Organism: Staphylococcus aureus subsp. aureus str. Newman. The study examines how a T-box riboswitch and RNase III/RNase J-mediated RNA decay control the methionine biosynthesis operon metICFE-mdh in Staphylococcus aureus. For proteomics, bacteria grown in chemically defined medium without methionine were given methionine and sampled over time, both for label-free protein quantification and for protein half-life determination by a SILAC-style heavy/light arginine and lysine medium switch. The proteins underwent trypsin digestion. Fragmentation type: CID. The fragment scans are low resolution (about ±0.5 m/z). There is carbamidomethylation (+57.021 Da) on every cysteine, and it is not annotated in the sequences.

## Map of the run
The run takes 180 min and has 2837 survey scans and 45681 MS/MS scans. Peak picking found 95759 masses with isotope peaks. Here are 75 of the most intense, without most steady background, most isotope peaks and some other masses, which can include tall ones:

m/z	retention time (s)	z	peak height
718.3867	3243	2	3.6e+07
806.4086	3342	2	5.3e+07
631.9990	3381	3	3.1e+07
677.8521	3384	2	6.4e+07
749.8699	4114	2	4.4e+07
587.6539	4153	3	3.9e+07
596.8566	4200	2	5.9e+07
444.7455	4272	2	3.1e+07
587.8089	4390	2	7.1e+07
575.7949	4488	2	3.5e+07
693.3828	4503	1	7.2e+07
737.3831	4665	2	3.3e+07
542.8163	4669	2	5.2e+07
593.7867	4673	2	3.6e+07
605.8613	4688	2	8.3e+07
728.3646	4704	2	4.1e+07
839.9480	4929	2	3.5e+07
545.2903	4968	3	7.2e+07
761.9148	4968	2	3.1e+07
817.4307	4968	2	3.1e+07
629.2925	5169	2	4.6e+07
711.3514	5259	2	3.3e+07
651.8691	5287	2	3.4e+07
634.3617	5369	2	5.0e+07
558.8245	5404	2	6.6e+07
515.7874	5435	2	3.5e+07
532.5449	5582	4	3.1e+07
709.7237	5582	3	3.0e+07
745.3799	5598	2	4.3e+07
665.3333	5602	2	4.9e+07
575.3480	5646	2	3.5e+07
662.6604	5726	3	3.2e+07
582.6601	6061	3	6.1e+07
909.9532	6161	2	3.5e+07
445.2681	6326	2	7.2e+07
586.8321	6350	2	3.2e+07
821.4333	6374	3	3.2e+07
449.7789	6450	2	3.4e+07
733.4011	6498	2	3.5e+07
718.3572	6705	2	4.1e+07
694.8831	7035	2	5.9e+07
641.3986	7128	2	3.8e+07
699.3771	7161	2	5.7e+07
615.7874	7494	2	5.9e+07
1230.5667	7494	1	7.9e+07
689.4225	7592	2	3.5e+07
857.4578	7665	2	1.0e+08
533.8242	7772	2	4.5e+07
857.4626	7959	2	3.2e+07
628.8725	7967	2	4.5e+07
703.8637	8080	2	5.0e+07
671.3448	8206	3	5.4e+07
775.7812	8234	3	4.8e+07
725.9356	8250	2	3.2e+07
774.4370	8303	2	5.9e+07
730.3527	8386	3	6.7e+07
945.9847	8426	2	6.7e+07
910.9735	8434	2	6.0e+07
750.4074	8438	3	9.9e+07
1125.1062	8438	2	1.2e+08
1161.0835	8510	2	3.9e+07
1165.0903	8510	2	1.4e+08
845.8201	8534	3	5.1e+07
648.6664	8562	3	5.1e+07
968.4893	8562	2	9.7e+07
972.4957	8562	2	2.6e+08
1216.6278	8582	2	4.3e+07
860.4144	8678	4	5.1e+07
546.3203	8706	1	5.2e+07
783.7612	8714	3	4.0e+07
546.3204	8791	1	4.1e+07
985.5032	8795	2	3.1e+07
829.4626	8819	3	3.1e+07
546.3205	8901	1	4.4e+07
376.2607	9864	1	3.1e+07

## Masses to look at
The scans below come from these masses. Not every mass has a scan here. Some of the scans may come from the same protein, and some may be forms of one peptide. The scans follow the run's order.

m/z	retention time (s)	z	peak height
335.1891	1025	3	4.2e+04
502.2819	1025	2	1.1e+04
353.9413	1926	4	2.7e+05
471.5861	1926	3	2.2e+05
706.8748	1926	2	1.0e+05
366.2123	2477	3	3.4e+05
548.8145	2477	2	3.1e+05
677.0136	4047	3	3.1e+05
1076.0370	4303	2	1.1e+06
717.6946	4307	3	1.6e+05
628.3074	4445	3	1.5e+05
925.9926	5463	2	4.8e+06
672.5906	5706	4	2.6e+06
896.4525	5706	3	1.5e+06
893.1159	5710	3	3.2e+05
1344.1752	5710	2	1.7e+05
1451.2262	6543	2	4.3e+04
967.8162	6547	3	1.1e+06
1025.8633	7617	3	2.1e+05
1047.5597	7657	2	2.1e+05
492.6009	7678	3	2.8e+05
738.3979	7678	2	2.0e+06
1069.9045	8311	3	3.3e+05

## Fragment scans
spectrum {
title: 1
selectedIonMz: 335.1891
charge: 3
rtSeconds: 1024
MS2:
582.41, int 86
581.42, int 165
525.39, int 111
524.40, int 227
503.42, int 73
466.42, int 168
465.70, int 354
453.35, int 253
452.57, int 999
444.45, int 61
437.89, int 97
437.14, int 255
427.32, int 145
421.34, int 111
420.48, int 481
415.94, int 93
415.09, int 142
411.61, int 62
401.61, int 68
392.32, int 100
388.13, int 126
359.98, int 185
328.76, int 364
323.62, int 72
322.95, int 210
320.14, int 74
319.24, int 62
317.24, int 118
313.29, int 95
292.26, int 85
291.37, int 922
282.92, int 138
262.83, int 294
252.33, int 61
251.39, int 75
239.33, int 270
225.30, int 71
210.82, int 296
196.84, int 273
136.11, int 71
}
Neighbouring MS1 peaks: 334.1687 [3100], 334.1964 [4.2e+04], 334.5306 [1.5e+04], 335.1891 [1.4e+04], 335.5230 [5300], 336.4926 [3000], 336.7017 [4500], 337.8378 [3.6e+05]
Best hit: YSHIPDK(+8)K(+8)
Probability: 90%
Next best: nothing close
From: Putative long chain fatty acid-CoA ligase VraA (NWMN_2506, A0A0H3KAL4)
Assignments: y2 = 291.37; b3 = 388.13; y7++ = 420.48; y4 = 503.42

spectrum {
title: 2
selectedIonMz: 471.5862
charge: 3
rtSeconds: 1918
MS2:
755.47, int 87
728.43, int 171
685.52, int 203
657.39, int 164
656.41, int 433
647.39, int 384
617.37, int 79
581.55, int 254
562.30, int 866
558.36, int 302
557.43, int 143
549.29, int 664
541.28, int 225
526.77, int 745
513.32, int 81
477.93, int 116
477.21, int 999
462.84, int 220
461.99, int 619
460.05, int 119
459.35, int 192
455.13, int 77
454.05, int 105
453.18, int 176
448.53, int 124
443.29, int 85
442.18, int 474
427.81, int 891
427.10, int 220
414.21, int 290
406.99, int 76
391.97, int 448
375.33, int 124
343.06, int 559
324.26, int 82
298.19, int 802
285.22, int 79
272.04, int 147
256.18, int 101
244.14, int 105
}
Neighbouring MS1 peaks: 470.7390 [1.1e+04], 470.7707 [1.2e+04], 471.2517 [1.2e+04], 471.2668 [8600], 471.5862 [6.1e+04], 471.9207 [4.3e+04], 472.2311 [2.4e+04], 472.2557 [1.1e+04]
Best hit: ECAVVAK(+8)PHDIR(+10)
Probability: 99%
Next best: nothing close
From: Putative long chain fatty acid-CoA ligase VraA (NWMN_2506, A0A0H3KAL4)
Assignments: b2-H2O = 272.04; y2 = 298.19; y5++ = 324.26; b3-H2O = 343.06; y7++ = 427.81; b4-H2O = 442.18; b4-H2O M+1 = 443.29; b4 = 460.05; y8++ = 477.21; y9++ = 526.77; b5-H2O = 541.28; b10++ = 558.36; y10++ = 562.30; y5 = 647.39

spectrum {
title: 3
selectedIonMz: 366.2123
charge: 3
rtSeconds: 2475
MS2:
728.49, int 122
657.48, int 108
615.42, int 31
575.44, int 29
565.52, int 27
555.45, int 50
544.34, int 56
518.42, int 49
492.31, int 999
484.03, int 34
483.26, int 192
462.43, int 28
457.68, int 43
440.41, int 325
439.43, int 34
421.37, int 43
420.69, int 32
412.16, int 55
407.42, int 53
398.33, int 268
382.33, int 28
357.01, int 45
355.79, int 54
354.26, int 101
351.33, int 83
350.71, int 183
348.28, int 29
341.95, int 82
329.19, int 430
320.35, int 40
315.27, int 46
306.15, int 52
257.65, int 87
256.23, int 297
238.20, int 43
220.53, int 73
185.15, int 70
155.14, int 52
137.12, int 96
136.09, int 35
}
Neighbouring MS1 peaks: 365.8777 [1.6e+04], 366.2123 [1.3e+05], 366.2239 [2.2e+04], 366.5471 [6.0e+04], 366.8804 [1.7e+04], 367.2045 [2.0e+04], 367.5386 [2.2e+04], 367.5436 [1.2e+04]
Best hit: IK(+8)EYDALTK(+8)
Probability: 99%
Next best: nothing close
From: Putative long chain fatty acid-CoA ligase VraA (NWMN_2506, A0A0H3KAL4)
Assignments: imm Y = 136.09; y1 = 155.14; y2 = 256.23; b5++ = 329.19; y6-H2O++ = 350.71; a3 or y3-H2O = 351.33; b7++ = 421.37; y4 = 440.41; y8++ = 492.31; y5 = 555.45; b5 = 657.48; b6 = 728.49

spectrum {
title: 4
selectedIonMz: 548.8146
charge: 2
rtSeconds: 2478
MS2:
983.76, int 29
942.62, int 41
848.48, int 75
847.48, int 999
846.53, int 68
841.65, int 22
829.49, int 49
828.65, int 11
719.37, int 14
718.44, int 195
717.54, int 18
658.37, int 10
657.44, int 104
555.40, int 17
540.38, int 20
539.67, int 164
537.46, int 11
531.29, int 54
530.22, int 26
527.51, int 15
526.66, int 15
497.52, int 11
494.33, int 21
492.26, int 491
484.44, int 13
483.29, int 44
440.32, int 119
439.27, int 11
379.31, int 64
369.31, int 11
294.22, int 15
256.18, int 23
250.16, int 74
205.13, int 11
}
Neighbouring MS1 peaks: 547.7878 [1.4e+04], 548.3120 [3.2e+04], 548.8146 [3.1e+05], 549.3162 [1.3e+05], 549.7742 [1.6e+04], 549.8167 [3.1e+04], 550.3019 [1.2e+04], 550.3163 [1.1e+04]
The same neutral mass as scan 3, at another charge and at about the same time. The peaks in common include that scan's b5, y2, y4 and y8++.
Best hit: IK(+8)EYDALTK(+8)
Probability: 99%
Next best: nothing close
From: Putative long chain fatty acid-CoA ligase VraA (NWMN_2506, A0A0H3KAL4)
Assignments: b2 = 250.16; y2 = 256.18; y3 = 369.31; b3 = 379.31; y4 = 440.32; y8-H2O++ = 483.29; y8++ = 492.26; prec-H2O++ = 539.67; b5 = 657.44; b5 M+1 = 658.37; y6 = 718.44; y6 M+1 = 719.37; y7-H2O = 829.49; b7 = 841.65; y7 = 847.48; y7 M+1 = 848.48; b8 = 942.62; y8 = 983.76

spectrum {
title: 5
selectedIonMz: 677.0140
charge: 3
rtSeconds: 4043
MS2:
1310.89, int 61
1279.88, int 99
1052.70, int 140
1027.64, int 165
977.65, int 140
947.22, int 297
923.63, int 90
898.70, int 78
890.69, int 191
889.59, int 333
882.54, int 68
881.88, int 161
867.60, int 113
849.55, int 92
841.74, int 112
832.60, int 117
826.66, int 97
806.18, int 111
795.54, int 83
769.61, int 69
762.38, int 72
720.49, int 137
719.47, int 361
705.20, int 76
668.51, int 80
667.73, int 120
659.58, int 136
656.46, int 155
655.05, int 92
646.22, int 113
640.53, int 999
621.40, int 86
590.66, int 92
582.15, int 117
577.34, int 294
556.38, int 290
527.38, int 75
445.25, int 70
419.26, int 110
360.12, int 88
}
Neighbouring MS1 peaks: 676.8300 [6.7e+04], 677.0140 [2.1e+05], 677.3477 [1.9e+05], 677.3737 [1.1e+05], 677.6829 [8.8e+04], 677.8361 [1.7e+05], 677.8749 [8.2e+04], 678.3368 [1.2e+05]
Best hit: K(+8)LQQDVEQYGLYHAYR(+10)
Probability: 99%
Next best: nothing close
From: Ribonucleoside-diphosphate reductase (nrdE, A0A0H3KF30)
Assignments: y3 = 419.26; y7++ = 445.25; y4 = 556.38; b10-H2O++ or y9++ = 590.66; b5 = 621.40; y11++ = 705.20; y5 = 719.47; y12++ = 762.38; b13++ = 806.18; y13++ = 826.66; b14++ = 841.74; b7 = 849.55; y7 = 889.59; y15++ = 947.22; b8 = 977.65; y8 = 1052.70; b11 = 1310.89

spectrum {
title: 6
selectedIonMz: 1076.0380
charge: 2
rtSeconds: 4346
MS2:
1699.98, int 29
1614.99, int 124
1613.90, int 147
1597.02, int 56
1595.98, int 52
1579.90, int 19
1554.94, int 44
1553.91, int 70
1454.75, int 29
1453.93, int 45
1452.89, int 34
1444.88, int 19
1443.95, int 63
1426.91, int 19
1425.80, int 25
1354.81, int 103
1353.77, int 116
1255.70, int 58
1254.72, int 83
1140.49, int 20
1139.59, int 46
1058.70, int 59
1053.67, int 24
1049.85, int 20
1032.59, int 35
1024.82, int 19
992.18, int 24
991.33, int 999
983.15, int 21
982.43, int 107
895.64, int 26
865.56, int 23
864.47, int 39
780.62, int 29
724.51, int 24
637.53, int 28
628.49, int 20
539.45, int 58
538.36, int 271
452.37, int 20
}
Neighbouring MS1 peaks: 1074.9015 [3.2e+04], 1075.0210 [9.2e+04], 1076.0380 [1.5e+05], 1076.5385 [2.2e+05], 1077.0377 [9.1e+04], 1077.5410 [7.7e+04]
Best hit: GIPGSSVTVVDDEGNSVPANTK(+8)
Probability: 99%
Next best: nothing close
From: Putative long chain fatty acid-CoA ligase VraA (NWMN_2506, A0A0H3KAL4)
Assignments: y5 = 538.36; y5 M+1 = 539.45; y6 = 637.53; y7 = 724.51; b9-H2O = 780.62; y9 = 895.64; y20-H2O++ = 982.43; y20++ = 991.33; y11 = 1139.59; y11 M+1 = 1140.49; y12 = 1254.72; y12 M+1 = 1255.70; y13 = 1353.77; y13 M+1 = 1354.81; y14 = 1452.89; y15 = 1553.91; y15 M+1 = 1554.94; b17-H2O = 1595.98; b17 = 1613.90; b17 M+1 = 1614.99

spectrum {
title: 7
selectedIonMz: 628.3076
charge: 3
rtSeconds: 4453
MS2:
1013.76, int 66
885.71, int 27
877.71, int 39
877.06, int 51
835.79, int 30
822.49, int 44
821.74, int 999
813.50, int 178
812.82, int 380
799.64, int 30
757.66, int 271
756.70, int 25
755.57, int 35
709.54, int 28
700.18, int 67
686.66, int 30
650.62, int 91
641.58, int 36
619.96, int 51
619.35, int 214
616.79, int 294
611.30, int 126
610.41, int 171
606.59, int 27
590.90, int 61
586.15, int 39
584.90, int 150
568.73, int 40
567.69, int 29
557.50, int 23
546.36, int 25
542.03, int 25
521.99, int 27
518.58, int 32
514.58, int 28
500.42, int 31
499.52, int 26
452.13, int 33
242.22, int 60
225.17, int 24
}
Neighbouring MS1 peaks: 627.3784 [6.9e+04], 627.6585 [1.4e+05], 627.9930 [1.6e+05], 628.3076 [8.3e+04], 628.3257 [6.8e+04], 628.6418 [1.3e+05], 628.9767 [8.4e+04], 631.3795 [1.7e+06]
Best hit: LQQDVEQYGLYHAYR
Probability: 99%
Next best: nothing close
From: Ribonucleoside-diphosphate reductase (nrdE, A0A0H3KF30)
Assignments: b2-NH3 = 225.17; b2 = 242.22; y8++ = 521.99; y4 = 546.36; y10++ = 650.62; y12++ = 757.66; y13-H2O++ or y13-NH3++ = 812.82; y13++ = 821.74; y6 = 822.49; y14++ = 885.71

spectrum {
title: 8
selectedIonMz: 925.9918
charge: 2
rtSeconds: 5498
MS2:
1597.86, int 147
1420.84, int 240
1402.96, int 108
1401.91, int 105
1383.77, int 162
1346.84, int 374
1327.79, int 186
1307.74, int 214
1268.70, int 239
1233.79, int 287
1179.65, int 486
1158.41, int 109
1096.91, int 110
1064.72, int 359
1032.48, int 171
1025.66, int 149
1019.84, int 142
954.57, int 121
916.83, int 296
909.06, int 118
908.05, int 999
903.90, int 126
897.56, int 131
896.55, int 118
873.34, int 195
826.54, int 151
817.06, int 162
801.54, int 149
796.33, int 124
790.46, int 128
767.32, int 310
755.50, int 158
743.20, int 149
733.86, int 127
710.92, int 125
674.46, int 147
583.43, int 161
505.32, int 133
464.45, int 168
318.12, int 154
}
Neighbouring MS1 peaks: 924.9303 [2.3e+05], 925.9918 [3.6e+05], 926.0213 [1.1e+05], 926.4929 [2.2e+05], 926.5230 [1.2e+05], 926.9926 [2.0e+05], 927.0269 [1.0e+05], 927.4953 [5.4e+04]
Best hit: AFVILQDHTAGDDTLVK(+8)
Probability: 99%
Next best: nothing close
From: Putative long chain fatty acid-CoA ligase VraA (NWMN_2506, A0A0H3KAL4)
Assignments: y9++ = 464.45; y5 = 583.43; y13++ = 710.92; y7 = 755.50; y14++ = 767.32; y15++ = 817.06; y8 = 826.54; a8 = 896.55; b9 = 1025.66; y10 = 1064.72; y11 = 1179.65; b12 = 1268.70; y12 = 1307.74; b13 = 1383.77; y13 = 1420.84; b15 = 1597.86

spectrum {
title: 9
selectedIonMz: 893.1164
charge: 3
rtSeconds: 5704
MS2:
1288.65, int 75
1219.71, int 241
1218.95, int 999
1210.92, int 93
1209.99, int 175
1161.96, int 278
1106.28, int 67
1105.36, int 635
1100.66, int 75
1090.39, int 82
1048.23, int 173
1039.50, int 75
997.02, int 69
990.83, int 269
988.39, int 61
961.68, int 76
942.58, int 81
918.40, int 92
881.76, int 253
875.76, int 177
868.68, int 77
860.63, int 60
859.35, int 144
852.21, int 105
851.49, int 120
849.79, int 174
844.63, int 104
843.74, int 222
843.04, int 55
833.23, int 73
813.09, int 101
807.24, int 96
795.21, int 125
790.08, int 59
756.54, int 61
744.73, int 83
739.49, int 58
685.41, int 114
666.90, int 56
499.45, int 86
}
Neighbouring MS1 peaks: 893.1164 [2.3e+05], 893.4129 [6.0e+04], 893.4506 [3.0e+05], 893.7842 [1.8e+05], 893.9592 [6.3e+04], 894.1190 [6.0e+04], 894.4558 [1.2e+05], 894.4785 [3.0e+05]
Best hit: LQNLNDYDLTHLHSAVSAGEPLNR
Probability: 99%
Next best: nothing close
From: Putative long chain fatty acid-CoA ligase VraA (NWMN_2506, A0A0H3KAL4)
Assignments: y4 = 499.45; y13-H2O++ = 666.90; y6 = 685.41; y7-NH3 = 739.49; y14++ = 744.73; y7 = 756.54; y15++ = 795.21; y22+++ = 813.09; b14++ = 833.23; y16++ = 851.49; b15++ = 868.68; b16++ = 918.40; y9 = 942.58; b17++ = 961.68; y18++ = 990.83; b18++ = 997.02; y19++ = 1048.23; b20++ = 1090.39; y11 = 1100.66; y20++ = 1105.36; y21++ = 1161.96; y22++ = 1218.95

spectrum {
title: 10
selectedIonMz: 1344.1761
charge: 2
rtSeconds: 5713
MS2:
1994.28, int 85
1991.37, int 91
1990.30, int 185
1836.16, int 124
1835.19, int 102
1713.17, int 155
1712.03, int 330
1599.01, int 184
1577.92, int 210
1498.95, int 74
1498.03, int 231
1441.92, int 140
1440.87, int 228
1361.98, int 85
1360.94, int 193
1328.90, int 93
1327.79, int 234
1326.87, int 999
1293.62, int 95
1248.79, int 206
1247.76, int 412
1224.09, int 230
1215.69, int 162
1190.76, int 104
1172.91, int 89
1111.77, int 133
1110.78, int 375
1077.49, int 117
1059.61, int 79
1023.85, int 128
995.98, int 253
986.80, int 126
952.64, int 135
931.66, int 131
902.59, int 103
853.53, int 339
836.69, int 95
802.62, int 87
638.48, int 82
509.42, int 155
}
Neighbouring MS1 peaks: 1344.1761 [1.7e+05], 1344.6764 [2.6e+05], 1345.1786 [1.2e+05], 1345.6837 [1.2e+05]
Relative to scan 9, the neutral mass is about 10.01 Da heavier. Shifted by that mass, divided by the ion's charge: that scan's y4 to 509.42, y9 to 952.64, y11 to 1110.78, y18++ to 995.98, y22++ to 1224.09.
Best hit: LQNLNDYDLTHLHSAVSAGEPLNR(+10)
Probability: 99%
Next best: nothing close
From: Putative long chain fatty acid-CoA ligase VraA (NWMN_2506, A0A0H3KAL4)
Assignments: y4 = 509.42; y5 = 638.48; y8 = 853.53; y9 = 952.64; y18-H2O++ = 986.80; y18++ = 995.98; y10 = 1023.85; y11 = 1110.78; y11 M+1 = 1111.77; b10 = 1190.76; y22++ = 1224.09; y12 = 1247.76; y12 M+1 = 1248.79; b11 = 1327.79; b11 M+1 = 1328.90; y13 = 1360.94; y13 M+1 = 1361.98; b12 = 1440.87; b12 M+1 = 1441.92; y14 = 1498.03; y14 M+1 = 1498.95; b13 = 1577.92; y15 = 1599.01; y16 = 1712.03; y16 M+1 = 1713.17; b16 = 1835.19; b16 M+1 = 1836.16; y18 = 1990.30; y18 M+1 = 1991.37

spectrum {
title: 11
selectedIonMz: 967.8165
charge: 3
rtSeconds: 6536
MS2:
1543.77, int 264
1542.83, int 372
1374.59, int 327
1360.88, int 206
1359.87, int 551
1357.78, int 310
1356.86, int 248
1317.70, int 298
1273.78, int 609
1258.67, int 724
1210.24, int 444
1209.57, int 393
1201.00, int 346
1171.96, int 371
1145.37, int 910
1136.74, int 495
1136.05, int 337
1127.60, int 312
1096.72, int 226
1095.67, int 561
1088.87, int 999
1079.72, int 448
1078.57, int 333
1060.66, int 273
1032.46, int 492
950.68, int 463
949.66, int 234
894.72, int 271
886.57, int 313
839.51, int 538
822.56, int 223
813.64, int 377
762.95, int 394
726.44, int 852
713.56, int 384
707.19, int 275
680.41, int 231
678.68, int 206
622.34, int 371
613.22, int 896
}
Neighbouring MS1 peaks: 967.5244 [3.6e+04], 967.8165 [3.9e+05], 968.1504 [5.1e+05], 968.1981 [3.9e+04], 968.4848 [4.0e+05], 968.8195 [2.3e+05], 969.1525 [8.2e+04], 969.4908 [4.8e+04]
Best hit: AILYHNTEGEDISVTYQQLIEQSNK(+8)
Probability: 99%
Next best: nothing close
From: Putative long chain fatty acid-CoA ligase VraA (NWMN_2506, A0A0H3KAL4)
Assignments: y5 = 613.22; b11++ = 622.34; b12++ = 678.68; y11++ = 680.41; b13-H2O++ = 713.56; y6 = 726.44; b15++ = 822.56; y7 = 839.51; y8-H2O = 949.66; b18++ = 1032.46; b19++ = 1088.87; y9 = 1095.67; y9 M+1 = 1096.72; b20++ = 1145.37; b21++ = 1209.57; y10 = 1258.67; b22++ = 1273.78; b12 = 1356.86; b24++ = 1374.59; b14 = 1542.83; b14 M+1 = 1543.77

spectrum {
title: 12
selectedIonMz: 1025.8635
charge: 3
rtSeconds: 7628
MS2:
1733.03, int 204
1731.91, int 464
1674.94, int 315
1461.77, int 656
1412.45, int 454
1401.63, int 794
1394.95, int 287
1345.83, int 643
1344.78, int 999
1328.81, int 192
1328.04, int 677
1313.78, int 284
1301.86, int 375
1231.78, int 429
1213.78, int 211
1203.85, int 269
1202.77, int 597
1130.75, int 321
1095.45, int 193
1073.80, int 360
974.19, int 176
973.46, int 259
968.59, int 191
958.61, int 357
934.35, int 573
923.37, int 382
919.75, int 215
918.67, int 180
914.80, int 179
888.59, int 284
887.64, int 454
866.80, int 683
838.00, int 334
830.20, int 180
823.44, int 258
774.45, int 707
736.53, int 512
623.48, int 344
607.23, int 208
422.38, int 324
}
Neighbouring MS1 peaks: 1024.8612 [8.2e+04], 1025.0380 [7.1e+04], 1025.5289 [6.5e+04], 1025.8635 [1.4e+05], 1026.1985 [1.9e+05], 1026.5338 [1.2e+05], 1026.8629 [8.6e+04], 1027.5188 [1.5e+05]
Best hit: R(+10)DDIIISSGYTIGPFEVEDALTNHPAVK(+8)
Probability: 99%
Next best: nothing close
From: Putative long chain fatty acid-CoA ligase VraA (NWMN_2506, A0A0H3KAL4)
Assignments: y4 = 422.38; b5 = 623.48; b6 = 736.53; y7 = 774.45; b15++ or b7 = 823.44; y15++ = 838.00; y16++ = 866.80; y8 = 887.64; y8 M+1 = 888.59; y17-NH3++ = 914.80; y17++ = 923.37; y9 = 958.61; y18++ = 973.46; y10 = 1073.80; b20++ = 1095.45; b10 = 1130.75; y11 = 1202.77; y11 M+1 = 1203.85; b11-H2O = 1213.78; b11 = 1231.78; y12 = 1301.86; b24++ = 1328.04; b12 = 1344.78; b12 M+1 = 1345.83; y15 = 1674.94; y16 = 1731.91; y16 M+1 = 1733.03

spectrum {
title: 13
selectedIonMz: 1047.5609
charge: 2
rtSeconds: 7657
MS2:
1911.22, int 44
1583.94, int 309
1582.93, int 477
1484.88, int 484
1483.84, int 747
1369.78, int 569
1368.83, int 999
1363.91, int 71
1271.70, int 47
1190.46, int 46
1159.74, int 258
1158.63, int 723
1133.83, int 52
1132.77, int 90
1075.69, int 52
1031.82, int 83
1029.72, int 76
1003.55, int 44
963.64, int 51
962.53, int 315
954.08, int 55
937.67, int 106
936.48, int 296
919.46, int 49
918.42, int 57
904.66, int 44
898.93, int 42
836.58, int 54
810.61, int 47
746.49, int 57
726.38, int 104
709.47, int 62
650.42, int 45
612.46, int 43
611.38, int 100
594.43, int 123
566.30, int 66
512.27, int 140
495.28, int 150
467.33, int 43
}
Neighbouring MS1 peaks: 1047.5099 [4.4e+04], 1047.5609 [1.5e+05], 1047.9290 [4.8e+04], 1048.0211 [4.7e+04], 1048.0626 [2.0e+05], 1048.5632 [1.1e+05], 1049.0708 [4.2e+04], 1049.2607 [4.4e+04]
Best hit: GLQNVVDPLPVSEAEFLTR(+10)
Probability: 90%
Next best: nothing close
From: Type VII secretion system protein EssB (essB, P0C053)
Assignments: b5-NH3 = 495.28; b5 = 512.27; b6-NH3 = 594.43; b6 = 611.38; b6 M+1 = 612.46; b7-NH3 = 709.47; b7 = 726.38; y6 = 746.49; b9-H2O = 918.42; b9 = 936.48; b9 M+1 = 937.67; y8 = 962.53; y8 M+1 = 963.64; b11 = 1132.77; b11 M+1 = 1133.83; y10 = 1158.63; y10 M+1 = 1159.74; y11 = 1271.70; y12 = 1368.83; y12 M+1 = 1369.78; y13 = 1483.84; y13 M+1 = 1484.88; y14 = 1582.93; y14 M+1 = 1583.94

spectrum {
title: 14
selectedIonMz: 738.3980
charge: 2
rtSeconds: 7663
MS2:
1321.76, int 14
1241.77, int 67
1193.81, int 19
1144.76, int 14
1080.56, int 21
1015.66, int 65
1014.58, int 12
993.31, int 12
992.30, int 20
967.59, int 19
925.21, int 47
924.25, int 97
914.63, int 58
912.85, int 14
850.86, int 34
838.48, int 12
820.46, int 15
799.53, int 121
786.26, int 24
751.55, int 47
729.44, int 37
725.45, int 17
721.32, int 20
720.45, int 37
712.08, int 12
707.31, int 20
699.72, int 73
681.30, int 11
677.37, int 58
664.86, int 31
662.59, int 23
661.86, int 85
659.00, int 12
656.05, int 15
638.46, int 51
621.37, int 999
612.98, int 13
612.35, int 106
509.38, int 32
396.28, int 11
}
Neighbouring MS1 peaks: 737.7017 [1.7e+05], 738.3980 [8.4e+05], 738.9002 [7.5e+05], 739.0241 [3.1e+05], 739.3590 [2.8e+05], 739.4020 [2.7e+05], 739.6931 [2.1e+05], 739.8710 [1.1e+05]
Best hit: FSPETYLELLQK(+8)
Probability: 99%
Next best: nothing close
From: Putative long chain fatty acid-CoA ligase VraA (NWMN_2506, A0A0H3KAL4)
Assignments: y3 = 396.28; y4 = 509.38; y10-H2O++ = 612.35; y10++ = 621.37; y5 = 638.46; y11++ = 664.86; b6-H2O = 707.31; prec-H2O++ = 729.44; y6 = 751.55; b7-H2O = 820.46; b7 = 838.48; y7 = 914.63; y8 = 1015.66; b9 = 1080.56; y10 = 1241.77; b11 = 1321.76

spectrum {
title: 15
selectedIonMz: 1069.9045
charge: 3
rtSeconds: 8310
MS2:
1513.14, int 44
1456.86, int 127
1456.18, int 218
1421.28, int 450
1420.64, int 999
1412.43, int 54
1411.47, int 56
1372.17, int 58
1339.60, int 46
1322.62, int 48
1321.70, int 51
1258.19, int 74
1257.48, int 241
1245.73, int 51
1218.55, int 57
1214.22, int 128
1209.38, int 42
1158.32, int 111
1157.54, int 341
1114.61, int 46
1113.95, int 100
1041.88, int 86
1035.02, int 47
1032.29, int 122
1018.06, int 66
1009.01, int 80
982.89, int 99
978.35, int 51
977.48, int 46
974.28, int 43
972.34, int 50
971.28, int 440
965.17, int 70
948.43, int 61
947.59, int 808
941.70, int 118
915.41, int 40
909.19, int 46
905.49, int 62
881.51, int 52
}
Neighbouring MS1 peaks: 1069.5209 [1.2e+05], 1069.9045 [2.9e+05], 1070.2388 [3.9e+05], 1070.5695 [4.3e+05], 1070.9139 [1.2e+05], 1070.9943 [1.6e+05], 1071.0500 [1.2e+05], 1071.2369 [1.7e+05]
Best hit: LAIAPTQSISYVQNATSSVMPIVDQIER(+10)R(+10)
Probability: 85%
Next best: nothing close
From: Ribonucleoside-diphosphate reductase (nrdE, A0A0H3KF30)
Assignments: y25+++ = 947.59; y26+++ = 971.28; y17++ = 982.89; y18++ or b20++ = 1032.29; y19++ = 1113.95; y20++ = 1157.54; y22++ = 1257.48; y25++ = 1420.64; y26++ = 1456.18

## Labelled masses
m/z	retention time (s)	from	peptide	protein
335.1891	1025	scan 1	YSHIPDK(+8)K(+8)	Putative long chain fatty acid-CoA ligase VraA (A0A0H3KAL4)
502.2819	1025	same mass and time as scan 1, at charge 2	YSHIPDK(+8)K(+8)	Putative long chain fatty acid-CoA ligase VraA (A0A0H3KAL4)
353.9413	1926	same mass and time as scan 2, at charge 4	ECAVVAK(+8)PHDIR(+10)	Putative long chain fatty acid-CoA ligase VraA (A0A0H3KAL4)
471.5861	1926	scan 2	ECAVVAK(+8)PHDIR(+10)	Putative long chain fatty acid-CoA ligase VraA (A0A0H3KAL4)
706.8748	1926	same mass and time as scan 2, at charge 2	ECAVVAK(+8)PHDIR(+10)	Putative long chain fatty acid-CoA ligase VraA (A0A0H3KAL4)
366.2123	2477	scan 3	IK(+8)EYDALTK(+8)	Putative long chain fatty acid-CoA ligase VraA (A0A0H3KAL4)
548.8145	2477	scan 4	IK(+8)EYDALTK(+8)	Putative long chain fatty acid-CoA ligase VraA (A0A0H3KAL4)
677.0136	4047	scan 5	K(+8)LQQDVEQYGLYHAYR(+10)	nrdE
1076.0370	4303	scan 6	GIPGSSVTVVDDEGNSVPANTK(+8)	Putative long chain fatty acid-CoA ligase VraA (A0A0H3KAL4)
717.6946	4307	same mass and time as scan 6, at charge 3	GIPGSSVTVVDDEGNSVPANTK(+8)	Putative long chain fatty acid-CoA ligase VraA (A0A0H3KAL4)
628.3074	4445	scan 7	LQQDVEQYGLYHAYR	nrdE
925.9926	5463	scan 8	AFVILQDHTAGDDTLVK(+8)	Putative long chain fatty acid-CoA ligase VraA (A0A0H3KAL4)
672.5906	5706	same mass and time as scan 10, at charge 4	LQNLNDYDLTHLHSAVSAGEPLNR(+10)	Putative long chain fatty acid-CoA ligase VraA (A0A0H3KAL4)
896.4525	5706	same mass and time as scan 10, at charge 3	LQNLNDYDLTHLHSAVSAGEPLNR(+10)	Putative long chain fatty acid-CoA ligase VraA (A0A0H3KAL4)
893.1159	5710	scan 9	LQNLNDYDLTHLHSAVSAGEPLNR	Putative long chain fatty acid-CoA ligase VraA (A0A0H3KAL4)
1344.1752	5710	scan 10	LQNLNDYDLTHLHSAVSAGEPLNR(+10)	Putative long chain fatty acid-CoA ligase VraA (A0A0H3KAL4)
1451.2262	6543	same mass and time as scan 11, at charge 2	AILYHNTEGEDISVTYQQLIEQSNK(+8)	Putative long chain fatty acid-CoA ligase VraA (A0A0H3KAL4)
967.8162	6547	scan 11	AILYHNTEGEDISVTYQQLIEQSNK(+8)	Putative long chain fatty acid-CoA ligase VraA (A0A0H3KAL4)
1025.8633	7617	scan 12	R(+10)DDIIISSGYTIGPFEVEDALTNHPAVK(+8)	Putative long chain fatty acid-CoA ligase VraA (A0A0H3KAL4)
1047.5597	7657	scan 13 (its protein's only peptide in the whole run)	GLQNVVDPLPVSEAEFLTR(+10)	essB (rests on one peptide)
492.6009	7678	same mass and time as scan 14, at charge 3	FSPETYLELLQK(+8)	Putative long chain fatty acid-CoA ligase VraA (A0A0H3KAL4)
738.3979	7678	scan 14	FSPETYLELLQK(+8)	Putative long chain fatty acid-CoA ligase VraA (A0A0H3KAL4)
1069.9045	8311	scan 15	LAIAPTQSISYVQNATSSVMPIVDQIER(+10)R(+10)	nrdE

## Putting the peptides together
- Scans 1, 2, 3, 4, 6, 8, 9, 10, 11, 12 and 14: 9 peptides of Putative long chain fatty acid-CoA ligase VraA (NWMN_2506, A0A0H3KAL4). These scans cover residues 28-60, 137-145, 255-266, 285-308, 351-372, 424-463 and 469-485 of its 539 residues.
- Scans 5, 7 and 15: 3 peptides of Ribonucleoside-diphosphate reductase (nrdE, A0A0H3KF30). These scans cover residues 578-622 of its 718 residues.